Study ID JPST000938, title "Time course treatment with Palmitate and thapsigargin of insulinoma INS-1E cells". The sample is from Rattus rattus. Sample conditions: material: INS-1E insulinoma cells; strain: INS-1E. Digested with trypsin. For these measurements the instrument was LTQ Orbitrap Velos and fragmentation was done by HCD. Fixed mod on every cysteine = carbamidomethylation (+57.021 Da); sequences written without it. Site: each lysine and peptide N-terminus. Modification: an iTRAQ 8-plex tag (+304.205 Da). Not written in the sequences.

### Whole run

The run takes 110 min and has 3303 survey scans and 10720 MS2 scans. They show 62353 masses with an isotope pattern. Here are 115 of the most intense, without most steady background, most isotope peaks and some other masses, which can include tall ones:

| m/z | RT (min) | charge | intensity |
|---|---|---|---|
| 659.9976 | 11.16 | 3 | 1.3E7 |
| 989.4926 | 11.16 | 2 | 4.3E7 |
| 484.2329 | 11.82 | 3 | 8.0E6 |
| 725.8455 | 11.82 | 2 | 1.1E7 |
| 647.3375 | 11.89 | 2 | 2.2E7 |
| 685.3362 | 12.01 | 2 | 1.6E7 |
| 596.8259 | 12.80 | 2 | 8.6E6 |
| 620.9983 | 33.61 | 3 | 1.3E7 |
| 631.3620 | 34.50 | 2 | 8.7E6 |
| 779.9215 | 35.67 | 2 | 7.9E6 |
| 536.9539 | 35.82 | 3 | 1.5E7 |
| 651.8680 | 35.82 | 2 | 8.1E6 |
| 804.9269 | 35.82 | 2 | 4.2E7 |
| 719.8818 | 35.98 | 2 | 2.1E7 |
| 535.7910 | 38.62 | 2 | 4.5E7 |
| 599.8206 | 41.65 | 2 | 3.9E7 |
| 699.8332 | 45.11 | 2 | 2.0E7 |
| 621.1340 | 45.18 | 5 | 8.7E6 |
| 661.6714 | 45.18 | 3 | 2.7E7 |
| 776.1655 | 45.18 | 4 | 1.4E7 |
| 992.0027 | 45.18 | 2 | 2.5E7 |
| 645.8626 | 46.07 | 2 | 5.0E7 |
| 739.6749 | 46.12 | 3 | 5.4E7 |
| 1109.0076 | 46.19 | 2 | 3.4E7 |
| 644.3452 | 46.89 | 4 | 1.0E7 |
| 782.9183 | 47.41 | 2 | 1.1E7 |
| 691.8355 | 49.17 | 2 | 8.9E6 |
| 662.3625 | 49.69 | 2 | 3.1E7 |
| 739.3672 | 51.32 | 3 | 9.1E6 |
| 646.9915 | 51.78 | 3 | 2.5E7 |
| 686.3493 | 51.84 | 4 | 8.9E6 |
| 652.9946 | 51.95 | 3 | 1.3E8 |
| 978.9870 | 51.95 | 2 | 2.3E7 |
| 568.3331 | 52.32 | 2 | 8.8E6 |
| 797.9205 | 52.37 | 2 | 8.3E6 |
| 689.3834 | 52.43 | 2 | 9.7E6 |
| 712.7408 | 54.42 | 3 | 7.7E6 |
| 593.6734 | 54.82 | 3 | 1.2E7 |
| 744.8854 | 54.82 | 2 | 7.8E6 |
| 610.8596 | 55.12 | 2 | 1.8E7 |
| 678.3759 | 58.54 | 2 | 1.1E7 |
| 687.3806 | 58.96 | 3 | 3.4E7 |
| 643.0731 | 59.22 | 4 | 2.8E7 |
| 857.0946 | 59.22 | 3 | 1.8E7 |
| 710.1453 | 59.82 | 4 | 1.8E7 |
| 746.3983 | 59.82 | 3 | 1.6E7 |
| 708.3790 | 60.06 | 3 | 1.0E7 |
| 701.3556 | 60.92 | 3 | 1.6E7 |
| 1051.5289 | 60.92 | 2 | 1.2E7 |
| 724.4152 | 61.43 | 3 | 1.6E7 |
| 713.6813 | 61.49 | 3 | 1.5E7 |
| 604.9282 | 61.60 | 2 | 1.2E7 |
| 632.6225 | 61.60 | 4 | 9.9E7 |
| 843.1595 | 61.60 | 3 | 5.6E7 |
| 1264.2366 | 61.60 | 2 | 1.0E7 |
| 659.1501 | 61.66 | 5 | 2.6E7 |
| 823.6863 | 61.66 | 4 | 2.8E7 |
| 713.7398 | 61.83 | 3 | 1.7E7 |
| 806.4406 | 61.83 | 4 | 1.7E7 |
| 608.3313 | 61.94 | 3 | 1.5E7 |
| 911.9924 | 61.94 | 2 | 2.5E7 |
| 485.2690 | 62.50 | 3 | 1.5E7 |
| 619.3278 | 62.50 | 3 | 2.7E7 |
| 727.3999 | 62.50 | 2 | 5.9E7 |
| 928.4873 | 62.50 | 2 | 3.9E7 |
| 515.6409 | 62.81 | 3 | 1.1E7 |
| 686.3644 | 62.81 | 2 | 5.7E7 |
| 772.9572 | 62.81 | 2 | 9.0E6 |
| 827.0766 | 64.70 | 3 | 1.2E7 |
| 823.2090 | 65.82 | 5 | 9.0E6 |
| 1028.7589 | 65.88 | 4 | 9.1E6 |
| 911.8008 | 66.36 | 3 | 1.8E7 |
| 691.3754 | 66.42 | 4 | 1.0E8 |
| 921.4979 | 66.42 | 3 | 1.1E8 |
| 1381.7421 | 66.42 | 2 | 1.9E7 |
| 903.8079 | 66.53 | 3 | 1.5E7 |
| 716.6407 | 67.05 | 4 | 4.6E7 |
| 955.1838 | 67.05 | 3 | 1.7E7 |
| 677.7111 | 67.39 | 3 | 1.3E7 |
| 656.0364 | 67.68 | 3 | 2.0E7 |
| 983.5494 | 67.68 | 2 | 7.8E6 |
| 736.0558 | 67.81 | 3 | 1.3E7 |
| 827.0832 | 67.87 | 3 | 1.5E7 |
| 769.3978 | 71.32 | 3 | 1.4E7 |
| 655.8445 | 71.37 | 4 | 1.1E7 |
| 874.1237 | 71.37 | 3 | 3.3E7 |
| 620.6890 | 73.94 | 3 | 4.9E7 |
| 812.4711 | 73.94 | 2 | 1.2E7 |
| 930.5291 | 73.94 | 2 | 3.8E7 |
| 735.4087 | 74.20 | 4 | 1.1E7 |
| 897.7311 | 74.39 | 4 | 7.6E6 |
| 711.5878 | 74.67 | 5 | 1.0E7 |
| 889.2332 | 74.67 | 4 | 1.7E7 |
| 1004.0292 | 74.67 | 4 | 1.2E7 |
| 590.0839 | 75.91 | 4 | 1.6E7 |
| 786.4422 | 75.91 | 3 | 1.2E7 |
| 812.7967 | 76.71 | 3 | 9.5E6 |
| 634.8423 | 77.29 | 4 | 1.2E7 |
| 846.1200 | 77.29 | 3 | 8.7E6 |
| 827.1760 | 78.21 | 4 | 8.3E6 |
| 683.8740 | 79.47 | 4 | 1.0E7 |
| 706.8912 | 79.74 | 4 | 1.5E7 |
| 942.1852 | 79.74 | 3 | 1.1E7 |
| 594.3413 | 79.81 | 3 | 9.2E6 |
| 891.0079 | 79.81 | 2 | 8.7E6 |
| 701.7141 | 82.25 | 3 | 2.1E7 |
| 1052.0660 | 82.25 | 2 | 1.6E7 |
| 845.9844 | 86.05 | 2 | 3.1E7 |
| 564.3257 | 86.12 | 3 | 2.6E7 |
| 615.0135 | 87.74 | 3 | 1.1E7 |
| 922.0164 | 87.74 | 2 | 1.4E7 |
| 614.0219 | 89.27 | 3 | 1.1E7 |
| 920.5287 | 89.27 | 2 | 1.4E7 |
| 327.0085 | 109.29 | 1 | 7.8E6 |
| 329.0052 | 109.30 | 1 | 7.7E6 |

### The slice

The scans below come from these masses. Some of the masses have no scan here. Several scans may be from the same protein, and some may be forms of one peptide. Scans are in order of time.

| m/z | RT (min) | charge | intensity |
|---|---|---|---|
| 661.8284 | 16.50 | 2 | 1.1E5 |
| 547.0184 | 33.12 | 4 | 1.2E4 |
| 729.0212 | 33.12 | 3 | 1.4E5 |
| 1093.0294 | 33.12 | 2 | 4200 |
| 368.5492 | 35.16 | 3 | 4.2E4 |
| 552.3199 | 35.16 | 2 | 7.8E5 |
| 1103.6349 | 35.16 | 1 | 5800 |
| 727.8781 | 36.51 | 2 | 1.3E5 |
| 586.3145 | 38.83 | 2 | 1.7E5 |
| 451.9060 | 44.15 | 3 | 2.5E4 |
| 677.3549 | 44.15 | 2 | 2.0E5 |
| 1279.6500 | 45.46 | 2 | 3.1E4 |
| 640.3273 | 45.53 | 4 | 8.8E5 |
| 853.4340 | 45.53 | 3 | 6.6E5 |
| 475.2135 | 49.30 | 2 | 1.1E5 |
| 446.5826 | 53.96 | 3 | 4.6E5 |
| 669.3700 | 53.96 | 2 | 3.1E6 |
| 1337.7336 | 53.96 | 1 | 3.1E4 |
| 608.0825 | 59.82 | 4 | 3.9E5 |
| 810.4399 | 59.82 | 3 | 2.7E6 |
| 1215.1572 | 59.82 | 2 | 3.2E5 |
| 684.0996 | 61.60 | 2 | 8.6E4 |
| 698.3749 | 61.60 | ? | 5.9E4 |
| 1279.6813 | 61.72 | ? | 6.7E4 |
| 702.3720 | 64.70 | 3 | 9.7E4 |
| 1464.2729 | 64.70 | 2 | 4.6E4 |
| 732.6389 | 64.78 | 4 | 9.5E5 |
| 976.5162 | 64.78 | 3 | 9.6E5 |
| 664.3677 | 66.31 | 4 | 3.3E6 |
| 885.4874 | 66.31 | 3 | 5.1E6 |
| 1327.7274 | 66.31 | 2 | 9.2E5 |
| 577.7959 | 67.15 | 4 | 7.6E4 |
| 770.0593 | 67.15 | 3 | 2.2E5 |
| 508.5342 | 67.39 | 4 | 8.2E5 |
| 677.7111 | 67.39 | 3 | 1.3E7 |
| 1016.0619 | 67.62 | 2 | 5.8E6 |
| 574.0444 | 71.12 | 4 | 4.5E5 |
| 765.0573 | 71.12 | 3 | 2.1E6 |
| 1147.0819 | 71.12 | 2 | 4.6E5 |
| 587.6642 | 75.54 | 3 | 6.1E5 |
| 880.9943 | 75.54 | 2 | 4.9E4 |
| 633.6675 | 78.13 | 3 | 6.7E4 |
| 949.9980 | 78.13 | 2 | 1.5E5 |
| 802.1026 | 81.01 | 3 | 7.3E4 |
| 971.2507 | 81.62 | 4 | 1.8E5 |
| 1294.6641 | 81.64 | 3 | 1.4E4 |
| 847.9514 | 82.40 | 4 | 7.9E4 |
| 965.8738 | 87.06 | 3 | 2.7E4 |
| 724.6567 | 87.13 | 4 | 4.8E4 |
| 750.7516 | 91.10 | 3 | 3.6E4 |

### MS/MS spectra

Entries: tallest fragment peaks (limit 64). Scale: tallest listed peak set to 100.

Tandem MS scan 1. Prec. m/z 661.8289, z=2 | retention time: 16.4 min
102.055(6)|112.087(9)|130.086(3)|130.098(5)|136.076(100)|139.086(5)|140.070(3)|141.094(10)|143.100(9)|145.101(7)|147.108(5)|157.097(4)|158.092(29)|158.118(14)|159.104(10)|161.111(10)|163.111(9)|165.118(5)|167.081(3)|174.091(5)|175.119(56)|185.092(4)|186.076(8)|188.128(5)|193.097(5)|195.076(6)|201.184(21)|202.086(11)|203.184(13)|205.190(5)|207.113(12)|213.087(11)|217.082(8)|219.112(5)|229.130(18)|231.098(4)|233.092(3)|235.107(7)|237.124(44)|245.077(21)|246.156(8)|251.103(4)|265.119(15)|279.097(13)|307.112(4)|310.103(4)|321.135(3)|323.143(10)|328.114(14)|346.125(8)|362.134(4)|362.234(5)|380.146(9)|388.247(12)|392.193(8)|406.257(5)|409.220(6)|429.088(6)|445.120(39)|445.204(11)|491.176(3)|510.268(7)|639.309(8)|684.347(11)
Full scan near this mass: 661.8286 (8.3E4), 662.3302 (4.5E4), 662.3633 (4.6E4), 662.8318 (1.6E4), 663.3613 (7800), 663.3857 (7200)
Possible identities:
  TYDETYAR - secure, 99%
Protein: Protein phosphatase 1 regulatory subunit 12A (Ppp1r12a, Q10728, Rattus norvegicus)
Ion assignments:
ion	m/z
imm. E	102.055
imm. R-NH3	112.087
imm. Y	136.076
y1-NH3	158.092
y1	175.119
y2-NH3	229.130
y2	246.156
int(DET-H2O)	328.114
int(DET)	346.125
y3-NH3	392.193
b1	406.257
y3	409.220
y4	510.268
y5	639.309
b3	684.347

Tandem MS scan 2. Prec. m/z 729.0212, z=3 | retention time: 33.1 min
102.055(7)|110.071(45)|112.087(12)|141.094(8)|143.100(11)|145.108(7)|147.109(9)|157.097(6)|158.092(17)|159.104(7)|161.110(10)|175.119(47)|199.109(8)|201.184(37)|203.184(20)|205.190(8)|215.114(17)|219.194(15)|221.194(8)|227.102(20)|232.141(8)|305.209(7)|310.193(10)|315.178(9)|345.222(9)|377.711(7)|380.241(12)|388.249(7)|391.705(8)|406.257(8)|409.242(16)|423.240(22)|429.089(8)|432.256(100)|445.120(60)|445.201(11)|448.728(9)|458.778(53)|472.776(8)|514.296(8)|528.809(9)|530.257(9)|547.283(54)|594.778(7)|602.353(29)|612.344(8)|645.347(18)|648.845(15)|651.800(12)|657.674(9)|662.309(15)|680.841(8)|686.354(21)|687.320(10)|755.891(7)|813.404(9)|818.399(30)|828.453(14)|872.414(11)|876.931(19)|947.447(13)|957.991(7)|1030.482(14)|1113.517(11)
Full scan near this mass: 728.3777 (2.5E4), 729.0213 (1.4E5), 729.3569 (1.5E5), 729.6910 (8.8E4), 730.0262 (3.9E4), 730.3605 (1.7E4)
Possible identities:
  TGRPEVM[Oxidation]M[Oxidation]EGVDDSLGR - secure, 99%
Protein: Bromodomain adjacent to zinc finger domain, 2A (Baz2a, A0ABK0LBX1, Rattus norvegicus)
Ion assignments:
ion	m/z
imm. E	102.055
imm. R-NH3	112.087
y1-NH3	158.092
y1	175.119
y2-NH3	215.114
y2	232.141
intact tag	305.209
b3 2+	310.193
y3	345.222
b1	406.257
b5 2+	423.240
y4	432.256
b6 2+	472.776
y5-NH3	530.257
y5	547.283
b3-NH3	602.353
y6	662.309
y8	818.399
b5-NH3	828.453
y9	947.447
y10-CH4SO	1030.482

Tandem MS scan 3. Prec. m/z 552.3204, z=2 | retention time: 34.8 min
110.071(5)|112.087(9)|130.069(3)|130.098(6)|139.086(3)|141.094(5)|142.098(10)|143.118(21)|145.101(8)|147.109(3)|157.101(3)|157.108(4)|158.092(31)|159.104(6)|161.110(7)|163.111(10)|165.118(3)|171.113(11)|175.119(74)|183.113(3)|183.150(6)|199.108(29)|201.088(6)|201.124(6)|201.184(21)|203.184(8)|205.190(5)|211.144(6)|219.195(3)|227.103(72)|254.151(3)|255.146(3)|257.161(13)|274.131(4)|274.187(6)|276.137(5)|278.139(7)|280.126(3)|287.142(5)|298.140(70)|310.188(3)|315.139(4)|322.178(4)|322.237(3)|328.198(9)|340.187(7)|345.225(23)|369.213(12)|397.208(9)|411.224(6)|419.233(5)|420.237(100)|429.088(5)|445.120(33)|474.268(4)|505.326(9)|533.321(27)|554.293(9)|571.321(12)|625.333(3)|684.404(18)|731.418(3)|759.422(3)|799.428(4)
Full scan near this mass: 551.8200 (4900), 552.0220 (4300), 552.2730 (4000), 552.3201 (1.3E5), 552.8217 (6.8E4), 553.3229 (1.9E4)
Possible identities:
  DLPEAVR - secure, 99%
Protein: N(alpha)-acetyltransferase 15, NatA auxiliary subunit (Naa15, D3ZD89, Rattus norvegicus)
Ion assignments:
ion	m/z
imm. R-NH3	112.087
int(AV-CO)	143.118
y1-H2O	157.108
y1-NH3	158.092
int(AV)	171.113
y1	175.119
int(LP-CO)	183.150
int(PE-CO)	199.108
int(EA)	201.088
int(LP)	211.144
int(PE)	227.103
y2-NH3	257.161
y2	274.187
int(PEA-H2O)	280.126
int(PEA)	298.140
int(LPE-H2O)	322.178
y3-NH3	328.198
int(LPE)	340.187
y3	345.225
int(PEAV)	397.208
int(LPEA)	411.224
b1	420.237
y4	474.268
a2	505.326
b2	533.321
y5-NH3	554.293
y5	571.321
y6	684.404
a4	731.418
b4	759.422

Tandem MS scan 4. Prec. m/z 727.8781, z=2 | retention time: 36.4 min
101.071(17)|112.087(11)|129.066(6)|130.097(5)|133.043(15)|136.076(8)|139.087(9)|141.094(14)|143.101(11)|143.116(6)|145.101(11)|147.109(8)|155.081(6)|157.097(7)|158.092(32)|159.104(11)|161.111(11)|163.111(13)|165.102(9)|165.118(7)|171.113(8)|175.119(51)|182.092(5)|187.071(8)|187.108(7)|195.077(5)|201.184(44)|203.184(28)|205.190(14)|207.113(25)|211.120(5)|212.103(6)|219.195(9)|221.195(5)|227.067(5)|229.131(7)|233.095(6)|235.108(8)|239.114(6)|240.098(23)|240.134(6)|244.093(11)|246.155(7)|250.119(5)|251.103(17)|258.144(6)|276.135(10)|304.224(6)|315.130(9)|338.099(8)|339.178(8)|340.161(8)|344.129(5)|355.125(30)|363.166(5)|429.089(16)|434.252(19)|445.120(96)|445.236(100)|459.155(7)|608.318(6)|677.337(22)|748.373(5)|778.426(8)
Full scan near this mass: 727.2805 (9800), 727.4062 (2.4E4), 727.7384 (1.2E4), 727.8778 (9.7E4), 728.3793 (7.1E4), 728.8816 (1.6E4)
Possible identities:
  EQDAVSFQAR - secure, 99%
Protein: Coiled-coil domain-containing protein 91 (Ccdc91, Q6AY97, Rattus norvegicus)
Ion assignments:
ion	m/z
imm. Q	101.071
imm. R-NH3	112.087
y1-NH3	158.092
y1	175.119
y2-NH3	229.131
y2	246.155
b1	434.252
y5	608.318
b3	677.337
b4	748.373
y7	778.426

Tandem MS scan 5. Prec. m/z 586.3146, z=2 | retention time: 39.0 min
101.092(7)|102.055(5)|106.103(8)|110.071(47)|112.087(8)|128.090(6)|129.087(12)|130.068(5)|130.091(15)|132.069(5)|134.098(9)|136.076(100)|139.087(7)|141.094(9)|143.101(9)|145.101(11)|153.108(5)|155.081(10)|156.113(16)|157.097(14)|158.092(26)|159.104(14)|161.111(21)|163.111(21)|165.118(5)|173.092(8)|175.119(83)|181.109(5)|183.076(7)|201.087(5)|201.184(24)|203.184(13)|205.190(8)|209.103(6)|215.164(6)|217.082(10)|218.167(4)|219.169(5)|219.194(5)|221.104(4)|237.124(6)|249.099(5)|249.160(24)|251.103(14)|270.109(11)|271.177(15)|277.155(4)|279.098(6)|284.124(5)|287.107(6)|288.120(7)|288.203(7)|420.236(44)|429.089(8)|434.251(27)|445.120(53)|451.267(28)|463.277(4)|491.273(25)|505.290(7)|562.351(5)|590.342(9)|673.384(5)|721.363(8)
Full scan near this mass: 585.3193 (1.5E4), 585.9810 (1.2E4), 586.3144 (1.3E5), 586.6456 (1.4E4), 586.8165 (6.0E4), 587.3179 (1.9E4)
Possible identities:
  EATDYLR - secure, 98%
Protein: Dystonin (Dst, A0A8I5ZQD4, Rattus norvegicus)
Ion assignments:
ion	m/z
imm. E	102.055
imm. R-NH3	112.087
imm. Y	136.076
y1-NH3	158.092
y1	175.119
int(ATD-H2O)	270.109
y2-NH3	271.177
int(ATD)	288.120
y2	288.203
b1	434.251
y3	451.267
b2	505.290
b4	721.363

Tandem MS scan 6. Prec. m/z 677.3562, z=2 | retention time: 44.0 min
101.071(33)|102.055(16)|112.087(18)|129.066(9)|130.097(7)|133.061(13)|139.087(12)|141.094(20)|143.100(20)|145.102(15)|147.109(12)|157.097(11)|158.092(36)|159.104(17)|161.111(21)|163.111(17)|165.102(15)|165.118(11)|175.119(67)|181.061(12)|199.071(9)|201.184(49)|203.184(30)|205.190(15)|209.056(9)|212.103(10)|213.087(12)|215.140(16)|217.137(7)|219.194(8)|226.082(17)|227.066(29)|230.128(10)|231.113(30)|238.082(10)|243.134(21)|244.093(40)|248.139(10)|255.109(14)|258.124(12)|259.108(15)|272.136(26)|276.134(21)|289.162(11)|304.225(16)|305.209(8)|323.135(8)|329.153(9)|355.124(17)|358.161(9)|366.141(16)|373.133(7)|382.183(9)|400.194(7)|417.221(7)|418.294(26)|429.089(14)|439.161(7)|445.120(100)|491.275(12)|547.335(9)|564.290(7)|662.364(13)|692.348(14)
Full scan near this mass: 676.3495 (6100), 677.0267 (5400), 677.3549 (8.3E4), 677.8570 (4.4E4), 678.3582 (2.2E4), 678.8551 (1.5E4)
Possible identities:
  LEDQFQNR - secure, 99%
Protein: Receptor-type tyrosine-protein phosphatase N2 (Ptprn2, Q63475, Rattus norvegicus)
Ion assignments:
ion	m/z
imm. Q	101.071
imm. E	102.055
imm. R-NH3	112.087
y1-NH3	158.092
y1	175.119
y2-NH3	272.136
y2	289.162
intact tag	305.209
y3-NH3	400.194
y3	417.221
b1	418.294
b2	547.335
y4	564.290
b3	662.364
y5	692.348

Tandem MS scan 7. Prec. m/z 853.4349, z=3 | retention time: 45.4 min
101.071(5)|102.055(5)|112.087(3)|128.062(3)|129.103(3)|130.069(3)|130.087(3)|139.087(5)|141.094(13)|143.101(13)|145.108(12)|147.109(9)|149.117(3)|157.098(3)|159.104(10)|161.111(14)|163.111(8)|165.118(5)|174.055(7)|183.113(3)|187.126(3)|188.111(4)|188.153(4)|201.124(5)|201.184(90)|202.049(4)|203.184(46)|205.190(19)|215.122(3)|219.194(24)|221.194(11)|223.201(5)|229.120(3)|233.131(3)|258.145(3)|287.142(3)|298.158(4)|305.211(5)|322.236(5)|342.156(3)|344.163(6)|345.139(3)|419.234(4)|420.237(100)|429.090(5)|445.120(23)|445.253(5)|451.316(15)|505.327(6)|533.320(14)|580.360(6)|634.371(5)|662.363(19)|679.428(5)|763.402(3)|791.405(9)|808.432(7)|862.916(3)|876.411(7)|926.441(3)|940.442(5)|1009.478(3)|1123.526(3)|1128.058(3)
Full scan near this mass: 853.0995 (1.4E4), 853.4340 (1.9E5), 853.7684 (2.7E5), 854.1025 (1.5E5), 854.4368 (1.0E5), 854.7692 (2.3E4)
Possible identities:
  DLEEW[Dioxidation]NQRQSEQVEK - probable, 90%
Protein: Clathrin light chain B (Cltb, P08082, Rattus norvegicus)
Ion assignments:
ion	m/z
imm. Q	101.071
imm. E	102.055
imm. R-NH3	112.087
intact tag	305.211
int(QSE)	345.139
b1	420.237
y1	451.316
a2	505.327
b2	533.320
y2	580.360
a3	634.371
b3	662.363
y3	679.428
a4	763.402
b4	791.405
b11 2+	876.411
b12 2+	940.442
b5	1009.478
b6	1123.526

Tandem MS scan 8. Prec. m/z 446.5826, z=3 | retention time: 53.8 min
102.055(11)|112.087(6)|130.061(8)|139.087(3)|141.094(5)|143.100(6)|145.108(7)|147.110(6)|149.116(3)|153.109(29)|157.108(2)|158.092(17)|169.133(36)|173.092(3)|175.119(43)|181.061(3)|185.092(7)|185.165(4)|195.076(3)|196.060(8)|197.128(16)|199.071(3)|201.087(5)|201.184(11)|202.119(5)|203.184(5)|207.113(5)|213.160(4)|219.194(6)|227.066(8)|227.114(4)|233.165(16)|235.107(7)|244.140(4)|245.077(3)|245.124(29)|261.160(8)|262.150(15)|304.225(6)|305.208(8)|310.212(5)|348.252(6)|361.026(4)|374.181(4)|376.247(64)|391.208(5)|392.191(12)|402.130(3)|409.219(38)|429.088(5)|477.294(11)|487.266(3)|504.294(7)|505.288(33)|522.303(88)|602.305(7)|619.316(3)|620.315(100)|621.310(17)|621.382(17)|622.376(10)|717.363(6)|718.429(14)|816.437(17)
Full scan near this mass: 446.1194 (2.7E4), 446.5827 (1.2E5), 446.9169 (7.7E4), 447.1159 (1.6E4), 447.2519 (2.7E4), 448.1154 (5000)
Possible identities:
  AEDPVLFSR - secure, 99%
Protein: Receptor-type tyrosine-protein phosphatase-like N (Ptprn, Q63259, Rattus norvegicus)
Ion assignments:
ion	m/z
imm. E	102.055
imm. R-NH3	112.087
y1-H2O	157.108
y1-NH3	158.092
int(PV-CO)	169.133
y1	175.119
int(VL-CO)	185.165
int(PV)	197.128
int(FS-CO)	207.113
int(VL)	213.160
int(ED-H2O)	227.066
int(LF-CO)	233.165
int(FS)	235.107
y2-H2O	244.140
int(ED)	245.077
y2-NH3	245.124
int(LF)	261.160
y2	262.150
intact tag	305.208
int(PVL)	310.212
a1	348.252
b1	376.247
y3-H2O	391.208
y3-NH3	392.191
y3	409.219
a2	477.294
y4-H2O	504.294
b2	505.288
y4	522.303
b3-H2O	602.305
b3	620.315
b3 M+1	621.310
y5	621.382
y5 M+1	622.376
b4	717.363
y6	718.429
b5	816.437

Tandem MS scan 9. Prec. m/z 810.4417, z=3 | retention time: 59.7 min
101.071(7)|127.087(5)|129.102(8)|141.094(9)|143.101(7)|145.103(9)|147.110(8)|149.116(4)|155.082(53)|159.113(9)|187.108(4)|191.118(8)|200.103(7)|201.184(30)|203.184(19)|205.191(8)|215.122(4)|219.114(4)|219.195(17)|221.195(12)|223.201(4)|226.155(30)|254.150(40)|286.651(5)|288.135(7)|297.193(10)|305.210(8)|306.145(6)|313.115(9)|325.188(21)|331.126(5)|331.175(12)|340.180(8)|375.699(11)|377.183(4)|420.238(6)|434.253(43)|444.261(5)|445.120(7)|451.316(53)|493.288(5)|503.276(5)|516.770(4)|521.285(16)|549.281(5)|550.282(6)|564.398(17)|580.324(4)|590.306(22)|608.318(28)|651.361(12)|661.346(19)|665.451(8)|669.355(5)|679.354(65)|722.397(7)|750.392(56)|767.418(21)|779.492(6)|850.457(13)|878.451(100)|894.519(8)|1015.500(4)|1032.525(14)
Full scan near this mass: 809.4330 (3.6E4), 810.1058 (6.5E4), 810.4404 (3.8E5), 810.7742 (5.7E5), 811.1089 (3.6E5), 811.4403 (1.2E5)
Possible identities:
  ESSAAQPGVAFSVDNTIK - secure, 99%
Protein: Leucine-rich repeat protein SHOC-2 (Shoc2, Q6AYI5, Rattus norvegicus)
Ion assignments:
ion	m/z
imm. Q	101.071
int(PG-CO)	127.087
int(PG)	155.082
int(SV-CO)	159.113
int(SV)	187.108
int(AF-CO)	191.118
int(AQ)	200.103
int(AF)	219.114
int(PGV)	254.150
int(AFS-H2O)	288.135
intact tag	305.210
int(AFS)	306.145
int(DNT-H2O)	313.115
int(PGVA)	325.188
int(DNT)	331.126
b1	434.253
y1	451.316
a2	493.288
b2-H2O	503.276
b2	521.285
y2	564.398
a3	580.324
b3-H2O	590.306
b3	608.318
a4	651.361
b4-H2O	661.346
y3	665.451
b4	679.354
a5	722.397
b5	750.392
y4	779.492
a6	850.457
b6	878.451
y5	894.519
b8-NH3	1015.500
b8	1032.525

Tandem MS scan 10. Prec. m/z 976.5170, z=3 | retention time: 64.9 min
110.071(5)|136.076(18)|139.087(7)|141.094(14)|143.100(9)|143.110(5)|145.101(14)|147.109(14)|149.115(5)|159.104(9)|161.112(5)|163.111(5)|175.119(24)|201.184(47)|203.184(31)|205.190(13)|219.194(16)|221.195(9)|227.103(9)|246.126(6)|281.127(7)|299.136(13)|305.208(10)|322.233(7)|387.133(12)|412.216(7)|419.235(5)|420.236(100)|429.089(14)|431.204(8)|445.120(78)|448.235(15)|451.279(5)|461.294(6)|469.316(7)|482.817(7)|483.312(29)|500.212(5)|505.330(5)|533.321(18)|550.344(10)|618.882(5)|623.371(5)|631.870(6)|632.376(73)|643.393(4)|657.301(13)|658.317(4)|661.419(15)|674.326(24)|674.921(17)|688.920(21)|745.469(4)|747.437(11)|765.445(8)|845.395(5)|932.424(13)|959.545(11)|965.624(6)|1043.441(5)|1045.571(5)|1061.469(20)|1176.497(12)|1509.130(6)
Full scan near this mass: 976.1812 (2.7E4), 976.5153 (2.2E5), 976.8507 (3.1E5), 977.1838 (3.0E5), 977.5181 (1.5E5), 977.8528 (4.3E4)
Possible identities:
  DLKPSNILYVDESGNPECLR - secure, 99%
Protein: Ribosomal protein S6 kinase alpha-1 (Rps6ka1, Q63531, Rattus norvegicus)
Ion assignments:
ion	m/z
imm. Y	136.076
y1	175.119
int(PE)	227.103
int(PSN-H2O)	281.127
int(PSN)	299.136
intact tag	305.208
int(PEC)	387.133
int(PSNI)	412.216
b1	420.236
y3-NH3	431.204
y3	448.235
b3 2+	483.312
int(PECL)	500.212
a2	505.330
b2	533.321
b6-H2O 2+	623.371
b6 2+	632.376
y5-NH3	657.301
y5	674.326
b7 2+	688.920
b8 2+	745.469
y7	845.395
y8	932.424
b3	965.624
y9-H2O	1043.441
y9	1061.469
y10	1176.497

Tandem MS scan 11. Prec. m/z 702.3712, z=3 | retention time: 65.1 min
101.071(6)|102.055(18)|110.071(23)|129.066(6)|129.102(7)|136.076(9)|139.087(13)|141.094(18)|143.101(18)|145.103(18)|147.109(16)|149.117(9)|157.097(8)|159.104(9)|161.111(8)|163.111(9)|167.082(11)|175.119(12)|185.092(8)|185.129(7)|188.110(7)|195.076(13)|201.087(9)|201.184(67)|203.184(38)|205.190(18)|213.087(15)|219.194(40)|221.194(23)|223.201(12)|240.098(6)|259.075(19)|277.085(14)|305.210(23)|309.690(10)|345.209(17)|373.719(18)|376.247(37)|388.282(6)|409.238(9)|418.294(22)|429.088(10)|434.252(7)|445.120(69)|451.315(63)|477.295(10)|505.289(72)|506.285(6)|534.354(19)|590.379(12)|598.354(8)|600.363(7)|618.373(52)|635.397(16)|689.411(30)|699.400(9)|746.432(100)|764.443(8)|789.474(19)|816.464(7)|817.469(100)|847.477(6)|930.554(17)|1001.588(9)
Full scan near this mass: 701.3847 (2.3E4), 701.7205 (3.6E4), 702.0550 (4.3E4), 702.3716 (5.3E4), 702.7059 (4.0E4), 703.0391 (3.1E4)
Possible identities:
  AELAGALAEM[Oxidation]ETM[Oxidation]K - secure, 99%
Protein: Rab GTPase-binding effector protein 2 (Rabep2, Q62835, Rattus norvegicus)
Ion assignments:
ion	m/z
int(AG-CO)	101.071
imm. E	102.055
int(AG)	129.066
int(LA)	185.129
int(AE)	201.087
int(EM[Oxidation]-H2O)	259.075
int(EM[Oxidation])	277.085
intact tag	305.210
b1	376.247
y1	451.315
a2	477.295
b2	505.289
b2 M+1	506.285
y2-CH4SO	534.354
a3	590.379
y2	598.354
b3-H2O	600.363
b3	618.373
y3-CH4SO	635.397
b4	689.411
y3	699.400
b5	746.432
y4-CH4SO	764.443
a6	789.474
b6	817.469
b7	930.554
b8	1001.588

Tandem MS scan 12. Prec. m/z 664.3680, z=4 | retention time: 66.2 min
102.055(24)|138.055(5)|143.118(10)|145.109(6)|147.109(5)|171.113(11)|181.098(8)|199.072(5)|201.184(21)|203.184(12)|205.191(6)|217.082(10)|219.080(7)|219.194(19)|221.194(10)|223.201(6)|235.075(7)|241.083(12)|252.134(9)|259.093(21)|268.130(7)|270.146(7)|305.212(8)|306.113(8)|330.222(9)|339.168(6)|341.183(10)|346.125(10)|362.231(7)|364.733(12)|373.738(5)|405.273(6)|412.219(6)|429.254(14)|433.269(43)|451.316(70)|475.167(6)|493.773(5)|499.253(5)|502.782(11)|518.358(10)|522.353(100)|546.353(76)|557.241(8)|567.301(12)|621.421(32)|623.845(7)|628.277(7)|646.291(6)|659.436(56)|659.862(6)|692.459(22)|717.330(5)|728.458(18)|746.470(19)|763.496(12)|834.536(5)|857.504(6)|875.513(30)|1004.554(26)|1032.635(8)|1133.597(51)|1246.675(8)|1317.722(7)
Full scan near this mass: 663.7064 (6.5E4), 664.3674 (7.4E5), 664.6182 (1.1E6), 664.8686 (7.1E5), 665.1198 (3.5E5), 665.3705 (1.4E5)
Possible identities:
  GAILSEEELAAM[Oxidation]SPTAAAVAK - secure, 99%
Protein: Nucleoprotein TPR (Tpr, F1MA98, Rattus norvegicus)
Ion assignments:
ion	m/z
imm. E	102.055
int(AV-CO)	143.118
int(AV)	171.113
int(SE-H2O)	199.072
int(SE)	217.082
int(AM[Oxidation])	219.080
int(M[Oxidation]S)	235.075
int(EE-H2O)	241.083
int(PTA-H2O)	252.134
int(EE)	259.093
int(PTA)	270.146
intact tag	305.212
int(AM[Oxidation]S)	306.113
int(PTAA)	341.183
int(SEE)	346.125
b1	362.231
y5-NH3 2+	373.738
a2	405.273
int(PTAAA)	412.219
b2	433.269
y1	451.316
int(SEEE)	475.167
a3	518.358
y2	522.353
b3	546.353
y3	621.421
b4	659.436
precursor-H2O 4+	659.862
y4	692.459
b5-H2O	728.458
b5	746.470
y5	763.496
y6	834.536
b6-H2O	857.504
b6	875.513
b7	1004.554
y8	1032.635
b8	1133.597
b9	1246.675
b10	1317.722

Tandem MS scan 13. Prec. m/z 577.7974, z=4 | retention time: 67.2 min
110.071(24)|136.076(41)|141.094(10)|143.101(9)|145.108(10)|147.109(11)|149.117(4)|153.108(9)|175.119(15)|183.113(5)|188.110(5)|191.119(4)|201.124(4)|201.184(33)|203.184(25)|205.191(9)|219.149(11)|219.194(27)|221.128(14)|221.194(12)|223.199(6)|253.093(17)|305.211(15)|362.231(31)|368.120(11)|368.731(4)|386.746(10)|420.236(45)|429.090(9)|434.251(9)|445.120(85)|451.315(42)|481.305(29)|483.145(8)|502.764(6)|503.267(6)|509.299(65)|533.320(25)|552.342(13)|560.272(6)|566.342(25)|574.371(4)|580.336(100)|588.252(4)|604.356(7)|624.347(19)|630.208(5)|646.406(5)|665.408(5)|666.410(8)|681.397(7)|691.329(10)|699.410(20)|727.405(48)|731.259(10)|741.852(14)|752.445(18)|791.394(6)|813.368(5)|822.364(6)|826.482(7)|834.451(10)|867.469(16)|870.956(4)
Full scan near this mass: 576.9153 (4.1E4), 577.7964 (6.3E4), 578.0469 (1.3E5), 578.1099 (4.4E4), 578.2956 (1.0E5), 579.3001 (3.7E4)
Possible identities:
  GFAFVTFDDHDSVDK - secure, 99%
Protein: Heterogeneous nuclear ribonucleoprotein A1 (Hnrnpa1, P04256, Rattus norvegicus)
Ion assignments:
ion	m/z
imm. H	110.071
int(VT-H2O)	183.113
int(VT)	201.124
int(DH)	253.093
intact tag	305.211
b1	362.231
int(DDH)	368.120
y1	451.315
a2	481.305
int(DDHD)	483.145
y6 2+	502.764
y6 2+ M+1	503.267
b2	509.299
a3	552.342
y7 2+	560.272
y2	566.342
b3	580.336
y3	665.408
y9 2+	691.329
a4	699.410
b4	727.405
y10 2+	741.852
y4	752.445
y11 2+	791.394
b12-H2O 2+	813.368
b12 2+	822.364
b5	826.482
y5	867.469

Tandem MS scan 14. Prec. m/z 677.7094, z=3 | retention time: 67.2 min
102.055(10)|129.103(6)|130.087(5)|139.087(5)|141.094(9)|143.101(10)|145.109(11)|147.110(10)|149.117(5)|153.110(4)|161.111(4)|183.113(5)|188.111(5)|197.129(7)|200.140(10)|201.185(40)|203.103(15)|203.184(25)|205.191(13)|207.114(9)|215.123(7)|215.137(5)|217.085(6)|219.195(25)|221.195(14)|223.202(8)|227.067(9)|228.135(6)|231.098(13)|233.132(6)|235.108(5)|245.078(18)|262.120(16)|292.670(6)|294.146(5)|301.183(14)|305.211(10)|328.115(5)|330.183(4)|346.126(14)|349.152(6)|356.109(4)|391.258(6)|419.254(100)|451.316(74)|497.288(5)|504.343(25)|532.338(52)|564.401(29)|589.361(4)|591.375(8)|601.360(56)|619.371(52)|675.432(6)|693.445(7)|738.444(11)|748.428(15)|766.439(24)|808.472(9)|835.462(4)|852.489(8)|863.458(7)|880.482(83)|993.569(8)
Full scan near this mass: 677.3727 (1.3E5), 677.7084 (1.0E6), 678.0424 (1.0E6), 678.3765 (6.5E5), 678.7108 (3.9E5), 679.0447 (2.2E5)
Possible identities:
  NLSFNITEDELK - secure, 99%
Protein: Nucleolin (Ncl, P13383, Rattus norvegicus)
Ion assignments:
ion	m/z
imm. E	102.055
int(IT-H2O)	197.129
int(NI-CO)	200.140
int(TE-CO)	203.103
int(SF-CO)	207.114
int(IT)	215.137
int(ED-CO)	217.085
int(ED-H2O)	227.067
int(NI)	228.135
int(TE)	231.098
int(SF)	235.108
int(ED)	245.078
int(FN)	262.120
intact tag	305.211
int(TED-H2O)	328.115
int(TED)	346.126
int(SFN)	349.152
a1	391.258
b1	419.254
y1	451.316
a2	504.343
b2	532.338
y2	564.401
a3	591.375
b3-H2O	601.360
b3	619.371
y3-H2O	675.432
y3	693.445
a4	738.444
b4-H2O	748.428
b4	766.439
y4	808.472
a5	852.489
b5-NH3	863.458
b5	880.482
b6	993.569

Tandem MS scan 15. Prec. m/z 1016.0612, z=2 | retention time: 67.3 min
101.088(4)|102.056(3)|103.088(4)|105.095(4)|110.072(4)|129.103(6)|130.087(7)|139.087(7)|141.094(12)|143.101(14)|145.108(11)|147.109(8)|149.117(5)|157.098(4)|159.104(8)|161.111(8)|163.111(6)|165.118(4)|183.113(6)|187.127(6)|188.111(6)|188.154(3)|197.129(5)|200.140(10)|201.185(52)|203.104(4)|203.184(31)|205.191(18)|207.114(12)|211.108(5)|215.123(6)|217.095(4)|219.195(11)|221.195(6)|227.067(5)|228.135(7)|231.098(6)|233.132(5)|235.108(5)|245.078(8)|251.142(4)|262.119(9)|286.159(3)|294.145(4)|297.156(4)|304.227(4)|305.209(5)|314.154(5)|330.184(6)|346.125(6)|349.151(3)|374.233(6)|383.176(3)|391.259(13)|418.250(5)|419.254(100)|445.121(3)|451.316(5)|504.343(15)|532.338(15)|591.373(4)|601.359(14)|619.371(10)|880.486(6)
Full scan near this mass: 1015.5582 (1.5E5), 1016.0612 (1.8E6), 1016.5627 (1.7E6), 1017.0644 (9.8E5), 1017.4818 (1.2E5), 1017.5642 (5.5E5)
The same neutral mass as scan 14, at another charge and at about the same time. Shared peaks include that scan's b1, b2, b3, b5 and y1.
Possible identities:
  NLSFNITEDELK - probable, 90%
Protein: Nucleolin (Ncl, P13383, Rattus norvegicus)
Ion assignments:
ion	m/z
imm. E	102.056
intact tag	305.209
int(TED)	346.125
int(SFN)	349.151
a1	391.259
b1	419.254
y1	451.316
a2	504.343
b2	532.338
a3	591.373
b3-H2O	601.359
b3	619.371
b5	880.486

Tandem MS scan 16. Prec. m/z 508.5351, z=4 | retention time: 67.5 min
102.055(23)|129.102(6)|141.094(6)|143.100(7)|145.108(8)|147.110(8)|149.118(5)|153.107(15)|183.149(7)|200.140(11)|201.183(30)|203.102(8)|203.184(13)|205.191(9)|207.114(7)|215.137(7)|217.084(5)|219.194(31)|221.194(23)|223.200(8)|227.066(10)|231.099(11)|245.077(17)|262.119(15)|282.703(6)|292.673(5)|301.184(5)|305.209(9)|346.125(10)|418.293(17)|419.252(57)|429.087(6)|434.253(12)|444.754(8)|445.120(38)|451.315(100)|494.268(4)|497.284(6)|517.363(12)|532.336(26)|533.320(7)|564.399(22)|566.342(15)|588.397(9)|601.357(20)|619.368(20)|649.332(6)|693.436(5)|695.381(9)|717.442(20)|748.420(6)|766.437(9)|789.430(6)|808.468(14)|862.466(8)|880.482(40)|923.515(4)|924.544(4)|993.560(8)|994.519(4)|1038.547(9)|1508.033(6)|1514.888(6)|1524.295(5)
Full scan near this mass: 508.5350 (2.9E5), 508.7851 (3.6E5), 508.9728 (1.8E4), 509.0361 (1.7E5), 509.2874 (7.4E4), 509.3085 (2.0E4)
Same neutral mass as scan 15, at another charge and at about the same time. Recurring here: scan 15's b1, b2, b3, b5 and y1.
Possible identities:
  NLSFNITEDELK - secure, 99%
Protein: Nucleolin (Ncl, P13383, Rattus norvegicus)
Ion assignments:
ion	m/z
imm. E	102.055
int(TE-CO)	203.102
int(IT)	215.137
int(ED-CO)	217.084
int(ED-H2O)	227.066
int(TE)	231.099
int(ED)	245.077
int(FN)	262.119
y2 2+	282.703
intact tag	305.209
int(TED)	346.125
b1	419.252
y1	451.315
b2	532.336
y2	564.399
b3-H2O	601.357
b3	619.368
y3	693.436
b4-H2O	748.420
b4	766.437
y4	808.468
b5-H2O	862.466
b5	880.482
b6	993.560
y6	1038.547

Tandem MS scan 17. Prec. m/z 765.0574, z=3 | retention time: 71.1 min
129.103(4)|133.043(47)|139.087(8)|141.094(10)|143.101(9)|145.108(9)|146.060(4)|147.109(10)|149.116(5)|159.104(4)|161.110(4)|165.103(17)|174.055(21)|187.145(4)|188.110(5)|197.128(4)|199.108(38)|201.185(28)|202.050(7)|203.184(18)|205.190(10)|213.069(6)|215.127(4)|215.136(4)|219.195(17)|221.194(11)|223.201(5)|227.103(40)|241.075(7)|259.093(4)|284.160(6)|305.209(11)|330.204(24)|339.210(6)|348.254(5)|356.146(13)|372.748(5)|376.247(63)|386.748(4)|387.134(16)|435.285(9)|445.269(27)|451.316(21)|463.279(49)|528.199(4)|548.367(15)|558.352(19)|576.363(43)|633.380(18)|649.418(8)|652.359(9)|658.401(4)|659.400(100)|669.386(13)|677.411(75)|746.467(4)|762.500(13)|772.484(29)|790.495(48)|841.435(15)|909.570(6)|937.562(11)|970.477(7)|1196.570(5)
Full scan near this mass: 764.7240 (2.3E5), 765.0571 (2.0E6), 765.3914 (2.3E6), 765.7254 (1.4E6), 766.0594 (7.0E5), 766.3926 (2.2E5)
Possible identities:
  ASLTLFCPEEGDW[Dioxidation]K - probable, 90%
Protein: Microtubule-associated protein 1B (Map1b, P15205, Rattus norvegicus)
Ion assignments:
ion	m/z
imm. C(cam)	133.043
int(LT-CO)	187.145
int(LT-H2O)	197.128
int(PE-CO)	199.108
int(LT)	215.136
int(PE)	227.103
int(EE)	259.093
intact tag	305.209
a1	348.254
int(PEE)	356.146
b1	376.247
int(CPE)	387.134
a2	435.285
b2-H2O	445.269
y1	451.316
b2	463.279
int(PEEGD)	528.199
a3	548.367
b3-H2O	558.352
b3	576.363
a4	649.418
y2-NH3	652.359
b4-H2O	659.400
y2	669.386
b4	677.411
a5	762.500
b5-H2O	772.484
b5	790.495
y4	841.435
a6	909.570
b6	937.562
y5	970.477
y7	1196.570

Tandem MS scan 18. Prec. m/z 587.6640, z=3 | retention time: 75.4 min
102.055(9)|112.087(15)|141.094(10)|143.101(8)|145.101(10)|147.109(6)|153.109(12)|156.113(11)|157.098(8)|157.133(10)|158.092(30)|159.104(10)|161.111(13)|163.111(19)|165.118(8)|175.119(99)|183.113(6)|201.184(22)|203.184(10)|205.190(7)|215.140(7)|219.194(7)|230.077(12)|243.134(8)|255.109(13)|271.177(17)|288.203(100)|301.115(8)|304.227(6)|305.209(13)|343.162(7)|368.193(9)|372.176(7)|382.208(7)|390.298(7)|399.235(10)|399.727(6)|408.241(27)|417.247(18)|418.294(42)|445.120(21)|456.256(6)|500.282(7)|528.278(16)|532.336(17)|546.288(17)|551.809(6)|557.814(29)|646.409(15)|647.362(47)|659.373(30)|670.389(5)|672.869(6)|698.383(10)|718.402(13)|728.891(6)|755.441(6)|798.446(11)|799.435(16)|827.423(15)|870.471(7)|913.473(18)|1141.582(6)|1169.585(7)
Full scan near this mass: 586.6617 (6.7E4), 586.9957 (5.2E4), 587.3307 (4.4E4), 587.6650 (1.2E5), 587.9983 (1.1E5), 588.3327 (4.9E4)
Possible identities:
  LNDALDRLEELR - secure, 99%
Protein: Dystonin (Dst, A0A8I5ZQD4, Rattus norvegicus)
Ion assignments:
ion	m/z
imm. E	102.055
imm. R-NH3	112.087
y1-NH3	158.092
y1	175.119
int(LE-CO)	215.140
int(ND)	230.077
int(LE)	243.134
y2-NH3	271.177
y2	288.203
int(NDA)	301.115
intact tag	305.209
int(LEE)	372.176
a1	390.298
y3-H2O	399.235
y6-NH3 2+	399.727
y6 2+	408.241
y3	417.247
b1	418.294
int(ALDR)	456.256
y4-H2O	528.278
b2	532.336
y4	546.288
b7 2+	551.809
y9 2+	557.814
b3	647.362
y5	659.373
b9 2+	672.869
b4	718.402
b10-NH3 2+	728.891
y6-NH3	798.446
y7-NH3	913.473

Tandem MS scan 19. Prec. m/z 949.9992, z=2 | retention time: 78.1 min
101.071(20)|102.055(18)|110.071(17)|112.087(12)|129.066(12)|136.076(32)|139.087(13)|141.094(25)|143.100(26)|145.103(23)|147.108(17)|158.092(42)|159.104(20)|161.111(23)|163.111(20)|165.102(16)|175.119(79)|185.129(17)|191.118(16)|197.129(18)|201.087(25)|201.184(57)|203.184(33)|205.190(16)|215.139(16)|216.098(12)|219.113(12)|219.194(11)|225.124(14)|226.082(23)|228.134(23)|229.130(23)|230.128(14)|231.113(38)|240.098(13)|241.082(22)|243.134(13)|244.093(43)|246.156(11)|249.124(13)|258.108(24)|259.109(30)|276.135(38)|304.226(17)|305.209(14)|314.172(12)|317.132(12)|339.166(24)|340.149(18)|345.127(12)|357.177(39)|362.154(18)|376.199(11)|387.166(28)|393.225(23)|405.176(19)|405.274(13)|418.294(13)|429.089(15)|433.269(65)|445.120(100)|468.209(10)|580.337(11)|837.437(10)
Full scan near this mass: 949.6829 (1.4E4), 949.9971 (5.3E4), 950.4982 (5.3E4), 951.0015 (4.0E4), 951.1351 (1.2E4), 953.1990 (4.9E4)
Possible identities:
  QFQELNELAEFAR - secure, 99%
Protein: Calcium release-activated calcium channel protein 1 (Orai1, Q5M848, Rattus norvegicus)
Ion assignments:
ion	m/z
imm. Q	101.071
imm. E	102.055
imm. R-NH3	112.087
y1-NH3	158.092
y1	175.119
y2-NH3	229.130
y2	246.156
intact tag	305.209
y3-NH3	376.199
y3	393.225
a1	405.274
b1	433.269
b2	580.337
b4	837.437

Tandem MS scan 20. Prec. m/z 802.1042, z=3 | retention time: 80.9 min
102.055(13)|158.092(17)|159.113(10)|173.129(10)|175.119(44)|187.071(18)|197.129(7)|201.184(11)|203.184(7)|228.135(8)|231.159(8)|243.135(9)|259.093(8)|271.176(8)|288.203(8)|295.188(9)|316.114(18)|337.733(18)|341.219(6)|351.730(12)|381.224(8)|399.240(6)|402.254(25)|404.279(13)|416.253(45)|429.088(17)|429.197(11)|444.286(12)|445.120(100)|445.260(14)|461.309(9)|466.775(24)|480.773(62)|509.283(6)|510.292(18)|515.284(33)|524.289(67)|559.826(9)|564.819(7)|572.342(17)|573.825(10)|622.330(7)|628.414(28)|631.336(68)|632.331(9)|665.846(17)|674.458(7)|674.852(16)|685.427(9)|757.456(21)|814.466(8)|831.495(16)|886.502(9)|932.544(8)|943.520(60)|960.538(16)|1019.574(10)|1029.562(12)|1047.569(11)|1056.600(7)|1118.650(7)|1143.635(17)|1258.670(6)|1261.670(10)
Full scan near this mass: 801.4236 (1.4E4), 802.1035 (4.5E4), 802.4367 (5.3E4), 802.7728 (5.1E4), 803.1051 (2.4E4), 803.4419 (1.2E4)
Possible identities:
  RQLEESVDSLGEELVQLR - secure, 99%
Protein: Kinesin-1 heavy chain (Kif5b, Q2PQA9, Rattus norvegicus)
Ion assignments:
ion	m/z
imm. E	102.055
y1-NH3	158.092
y1	175.119
int(GE)	187.071
int(VQ)	228.135
b1 2+	231.159
int(LE)	243.135
int(EE)	259.093
y2-NH3	271.176
y2	288.203
b2 2+	295.188
int(GEE)	316.114
int(LVQ)	341.219
b3 2+	351.730
y3-NH3	399.240
y3	416.253
int(LGEE)	429.197
b1	461.309
b5 2+	480.773
b6-H2O 2+	515.284
b6 2+	524.289
b7-H2O 2+	564.819
b7 2+	573.825
b8-H2O 2+	622.330
y5	628.414
b8 2+	631.336
b9-H2O 2+	665.846
a3	674.458
b9 2+	674.852
b3-NH3	685.427
y6	757.456
b4-NH3	814.466
b4	831.495
y7	886.502
a5	932.544
y8	943.520
b5	960.538
a6	1019.574
b6-H2O	1029.562
b6	1047.569
y9	1056.600
y10	1143.635
y11	1258.670
b8	1261.670

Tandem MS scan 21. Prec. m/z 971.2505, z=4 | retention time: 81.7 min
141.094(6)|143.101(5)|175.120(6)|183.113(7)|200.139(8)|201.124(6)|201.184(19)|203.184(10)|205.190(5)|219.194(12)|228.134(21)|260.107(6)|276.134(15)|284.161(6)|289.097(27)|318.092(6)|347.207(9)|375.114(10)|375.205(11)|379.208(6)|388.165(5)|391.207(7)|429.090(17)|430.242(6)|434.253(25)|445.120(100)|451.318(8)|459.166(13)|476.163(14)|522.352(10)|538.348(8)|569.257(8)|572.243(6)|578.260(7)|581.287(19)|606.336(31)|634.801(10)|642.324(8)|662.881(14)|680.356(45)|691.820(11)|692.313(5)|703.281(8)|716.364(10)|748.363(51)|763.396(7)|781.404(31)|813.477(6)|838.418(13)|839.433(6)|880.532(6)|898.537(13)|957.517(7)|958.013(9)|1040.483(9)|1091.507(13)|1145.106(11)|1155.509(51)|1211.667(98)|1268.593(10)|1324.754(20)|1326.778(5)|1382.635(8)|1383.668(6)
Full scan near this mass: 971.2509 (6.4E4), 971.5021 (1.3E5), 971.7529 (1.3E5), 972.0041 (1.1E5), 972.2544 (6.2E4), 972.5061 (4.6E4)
Possible identities:
  EM[Oxidation]VTGSDDLNLVGAFVCQSTIIPSESKGFR - secure, 99%
Protein: Similar to RIKEN cDNA 9330182L06 (Predicted), isoform CRA_a (Elapor2, A6K224, Rattus norvegicus)
Ion assignments:
ion	m/z
y1	175.120
int(VT-H2O)	183.113
int(LN-CO)	200.139
int(VT)	201.124
int(LN)	228.134
int(VC)	260.107
int(GAF)	276.134
int(CQ)	289.097
int(SDD)	318.092
int(GSDD)	375.114
int(VGAF)	375.205
y3	379.208
int(VCQ)	388.165
b1	434.253
b2	581.287
y8 2+	606.336
y9 2+	662.881
b3	680.356
y18 3+	763.396
b4	781.404
b5	838.418
b5 M+1	839.433
y5-H2O	880.532
y5	898.537
b7	1040.483
b8-CH4SO	1091.507
b8	1155.509
y8	1211.667
b9	1268.593
y9	1324.754
b10	1382.635

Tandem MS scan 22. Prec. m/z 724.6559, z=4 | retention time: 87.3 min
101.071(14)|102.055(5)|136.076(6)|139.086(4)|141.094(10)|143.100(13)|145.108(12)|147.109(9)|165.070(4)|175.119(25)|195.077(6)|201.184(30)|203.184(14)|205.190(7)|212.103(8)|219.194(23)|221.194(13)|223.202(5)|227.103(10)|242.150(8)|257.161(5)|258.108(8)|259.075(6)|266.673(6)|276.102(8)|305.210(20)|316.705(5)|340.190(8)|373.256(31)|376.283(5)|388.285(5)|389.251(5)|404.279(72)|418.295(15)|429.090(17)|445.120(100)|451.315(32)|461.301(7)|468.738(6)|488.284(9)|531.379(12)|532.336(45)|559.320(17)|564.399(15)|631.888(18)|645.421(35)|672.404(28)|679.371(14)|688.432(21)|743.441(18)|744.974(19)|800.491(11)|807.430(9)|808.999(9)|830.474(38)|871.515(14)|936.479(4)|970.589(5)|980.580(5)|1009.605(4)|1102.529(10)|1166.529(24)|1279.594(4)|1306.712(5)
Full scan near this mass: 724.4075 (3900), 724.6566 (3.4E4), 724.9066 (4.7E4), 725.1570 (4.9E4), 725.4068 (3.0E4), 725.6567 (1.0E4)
Possible identities:
  VQM[Oxidation]QEDDIQLLKSALADVVR - secure, 99%
Protein: Echinoderm microtubule-associated protein-like 1 (Eml1, Q4V8C3, Rattus norvegicus)
Ion assignments:
ion	m/z
imm. Q	101.071
imm. E	102.055
y1	175.119
int(IQ)	242.150
y2-NH3	257.161
int(QE)	258.108
int(QM[Oxidation])	276.102
intact tag	305.210
y3	373.256
a1	376.283
b1	404.279
y4	488.284
b2	532.336
y5	559.320
y9 2+	631.888
y6	672.404
b3	679.371
y10 2+	688.432
y7	743.441
y11 2+	744.974
y12-NH3 2+	800.491
b4	807.430
y12 2+	808.999
y8	830.474
b5	936.479
y15 2+	980.580
b7-CH4SO	1102.529
b7	1166.529

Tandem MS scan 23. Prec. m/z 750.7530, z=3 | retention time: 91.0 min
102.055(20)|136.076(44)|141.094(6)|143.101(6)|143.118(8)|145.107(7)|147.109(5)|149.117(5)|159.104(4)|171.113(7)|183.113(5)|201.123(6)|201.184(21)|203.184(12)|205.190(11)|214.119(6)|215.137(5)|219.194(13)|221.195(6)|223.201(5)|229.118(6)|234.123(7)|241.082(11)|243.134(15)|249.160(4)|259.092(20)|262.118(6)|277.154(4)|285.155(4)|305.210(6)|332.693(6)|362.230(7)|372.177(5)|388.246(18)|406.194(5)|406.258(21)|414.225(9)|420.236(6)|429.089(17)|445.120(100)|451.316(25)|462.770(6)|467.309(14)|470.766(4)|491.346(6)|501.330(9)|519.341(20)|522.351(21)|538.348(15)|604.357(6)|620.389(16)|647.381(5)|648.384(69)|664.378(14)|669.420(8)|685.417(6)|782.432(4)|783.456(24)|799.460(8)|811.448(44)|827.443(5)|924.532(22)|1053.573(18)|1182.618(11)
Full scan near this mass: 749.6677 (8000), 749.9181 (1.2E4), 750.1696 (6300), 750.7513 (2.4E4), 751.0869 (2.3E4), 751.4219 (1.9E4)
Possible identities: no confident match

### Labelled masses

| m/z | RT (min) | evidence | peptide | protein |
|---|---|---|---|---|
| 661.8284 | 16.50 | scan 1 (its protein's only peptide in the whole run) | TYDETYAR | Ppp1r12a (rests on one peptide) |
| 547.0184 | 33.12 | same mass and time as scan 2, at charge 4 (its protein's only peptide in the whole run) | TGRPEVM[Oxidation]M[Oxidation]EGVDDSLGR | Baz2a (rests on one peptide) |
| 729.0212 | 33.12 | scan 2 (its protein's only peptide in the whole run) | TGRPEVM[Oxidation]M[Oxidation]EGVDDSLGR | Baz2a (rests on one peptide) |
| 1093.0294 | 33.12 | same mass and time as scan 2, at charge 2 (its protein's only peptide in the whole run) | TGRPEVM[Oxidation]M[Oxidation]EGVDDSLGR | Baz2a (rests on one peptide) |
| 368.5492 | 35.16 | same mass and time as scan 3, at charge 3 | DLPEAVR | Naa15 |
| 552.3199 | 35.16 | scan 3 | DLPEAVR | Naa15 |
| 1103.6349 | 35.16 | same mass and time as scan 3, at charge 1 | DLPEAVR | Naa15 |
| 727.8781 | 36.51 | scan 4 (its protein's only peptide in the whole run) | EQDAVSFQAR | Ccdc91 (rests on one peptide) |
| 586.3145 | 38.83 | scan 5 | EATDYLR | Dst |
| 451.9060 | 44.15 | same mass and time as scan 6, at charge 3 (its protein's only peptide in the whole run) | LEDQFQNR | Ptprn2 (rests on one peptide) |
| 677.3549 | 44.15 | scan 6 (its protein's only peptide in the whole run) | LEDQFQNR | Ptprn2 (rests on one peptide) |
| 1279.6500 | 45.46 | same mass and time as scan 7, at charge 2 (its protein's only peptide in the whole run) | DLEEW[Dioxidation]NQRQSEQVEK | Cltb (rests on one peptide) |
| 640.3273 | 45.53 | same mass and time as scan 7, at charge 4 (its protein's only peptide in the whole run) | DLEEW[Dioxidation]NQRQSEQVEK | Cltb (rests on one peptide) |
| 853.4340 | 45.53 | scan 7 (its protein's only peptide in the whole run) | DLEEW[Dioxidation]NQRQSEQVEK | Cltb (rests on one peptide) |
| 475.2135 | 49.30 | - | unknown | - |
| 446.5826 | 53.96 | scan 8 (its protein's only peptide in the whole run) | AEDPVLFSR | Ptprn (rests on one peptide) |
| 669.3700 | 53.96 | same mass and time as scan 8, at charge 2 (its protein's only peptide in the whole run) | AEDPVLFSR | Ptprn (rests on one peptide) |
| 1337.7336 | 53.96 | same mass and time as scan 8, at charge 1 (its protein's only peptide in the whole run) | AEDPVLFSR | Ptprn (rests on one peptide) |
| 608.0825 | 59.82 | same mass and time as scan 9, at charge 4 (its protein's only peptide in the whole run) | ESSAAQPGVAFSVDNTIK | Shoc2 (rests on one peptide) |
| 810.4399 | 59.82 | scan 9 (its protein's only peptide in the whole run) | ESSAAQPGVAFSVDNTIK | Shoc2 (rests on one peptide) |
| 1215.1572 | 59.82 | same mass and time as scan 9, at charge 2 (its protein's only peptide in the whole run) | ESSAAQPGVAFSVDNTIK | Shoc2 (rests on one peptide) |
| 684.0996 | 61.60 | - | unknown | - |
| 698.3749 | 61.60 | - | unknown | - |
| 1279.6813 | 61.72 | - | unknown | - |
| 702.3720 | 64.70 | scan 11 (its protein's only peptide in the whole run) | AELAGALAEM[Oxidation]ETM[Oxidation]K | Rabep2 (rests on one peptide) |
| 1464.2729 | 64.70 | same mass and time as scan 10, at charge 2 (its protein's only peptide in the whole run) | DLKPSNILYVDESGNPECLR | Rps6ka1 (rests on one peptide) |
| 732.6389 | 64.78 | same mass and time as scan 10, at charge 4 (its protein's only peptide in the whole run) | DLKPSNILYVDESGNPECLR | Rps6ka1 (rests on one peptide) |
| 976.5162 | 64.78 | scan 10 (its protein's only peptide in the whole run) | DLKPSNILYVDESGNPECLR | Rps6ka1 (rests on one peptide) |
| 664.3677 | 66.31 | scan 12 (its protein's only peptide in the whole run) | GAILSEEELAAM[Oxidation]SPTAAAVAK | Tpr (rests on one peptide) |
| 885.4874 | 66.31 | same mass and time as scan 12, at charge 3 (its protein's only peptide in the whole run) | GAILSEEELAAM[Oxidation]SPTAAAVAK | Tpr (rests on one peptide) |
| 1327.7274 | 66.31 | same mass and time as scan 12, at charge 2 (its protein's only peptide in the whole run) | GAILSEEELAAM[Oxidation]SPTAAAVAK | Tpr (rests on one peptide) |
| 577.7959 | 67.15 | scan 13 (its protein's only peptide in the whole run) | GFAFVTFDDHDSVDK | Hnrnpa1 (rests on one peptide) |
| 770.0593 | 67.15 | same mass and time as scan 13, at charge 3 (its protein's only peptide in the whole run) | GFAFVTFDDHDSVDK | Hnrnpa1 (rests on one peptide) |
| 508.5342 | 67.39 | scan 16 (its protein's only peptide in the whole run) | NLSFNITEDELK | Ncl (rests on one peptide) |
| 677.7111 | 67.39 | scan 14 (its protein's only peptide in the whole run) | NLSFNITEDELK | Ncl (rests on one peptide) |
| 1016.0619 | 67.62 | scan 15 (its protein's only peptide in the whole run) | NLSFNITEDELK | Ncl (rests on one peptide) |
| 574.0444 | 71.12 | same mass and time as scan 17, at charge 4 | ASLTLFCPEEGDW[Dioxidation]K | Map1b |
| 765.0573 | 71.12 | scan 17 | ASLTLFCPEEGDW[Dioxidation]K | Map1b |
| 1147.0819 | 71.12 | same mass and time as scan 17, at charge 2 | ASLTLFCPEEGDW[Dioxidation]K | Map1b |
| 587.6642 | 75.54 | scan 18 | LNDALDRLEELR | Dst |
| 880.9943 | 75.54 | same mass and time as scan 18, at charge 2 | LNDALDRLEELR | Dst |
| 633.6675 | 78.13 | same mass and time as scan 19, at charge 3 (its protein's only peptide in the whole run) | QFQELNELAEFAR | Orai1 (rests on one peptide) |
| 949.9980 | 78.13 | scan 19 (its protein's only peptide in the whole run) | QFQELNELAEFAR | Orai1 (rests on one peptide) |
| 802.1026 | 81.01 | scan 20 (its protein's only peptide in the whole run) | RQLEESVDSLGEELVQLR | Kif5b (rests on one peptide) |
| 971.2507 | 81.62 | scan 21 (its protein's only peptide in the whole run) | EM[Oxidation]VTGSDDLNLVGAFVCQSTIIPSESKGFR | Elapor2 (rests on one peptide) |
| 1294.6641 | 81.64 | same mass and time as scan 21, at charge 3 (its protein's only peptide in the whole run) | EM[Oxidation]VTGSDDLNLVGAFVCQSTIIPSESKGFR | Elapor2 (rests on one peptide) |
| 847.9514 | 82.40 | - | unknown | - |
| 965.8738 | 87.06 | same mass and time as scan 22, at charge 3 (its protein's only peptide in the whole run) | VQM[Oxidation]QEDDIQLLKSALADVVR | Eml1 (rests on one peptide) |
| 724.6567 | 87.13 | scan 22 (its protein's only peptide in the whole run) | VQM[Oxidation]QEDDIQLLKSALADVVR | Eml1 (rests on one peptide) |
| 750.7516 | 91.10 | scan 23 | unknown | - |

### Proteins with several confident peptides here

- Scans 5 and 18: 2 peptides of Dystonin (Dst, A0A8I5ZQD4, Rattus norvegicus). These scans cover residues 994-1000 and 7259-7270 of its 7701 residues.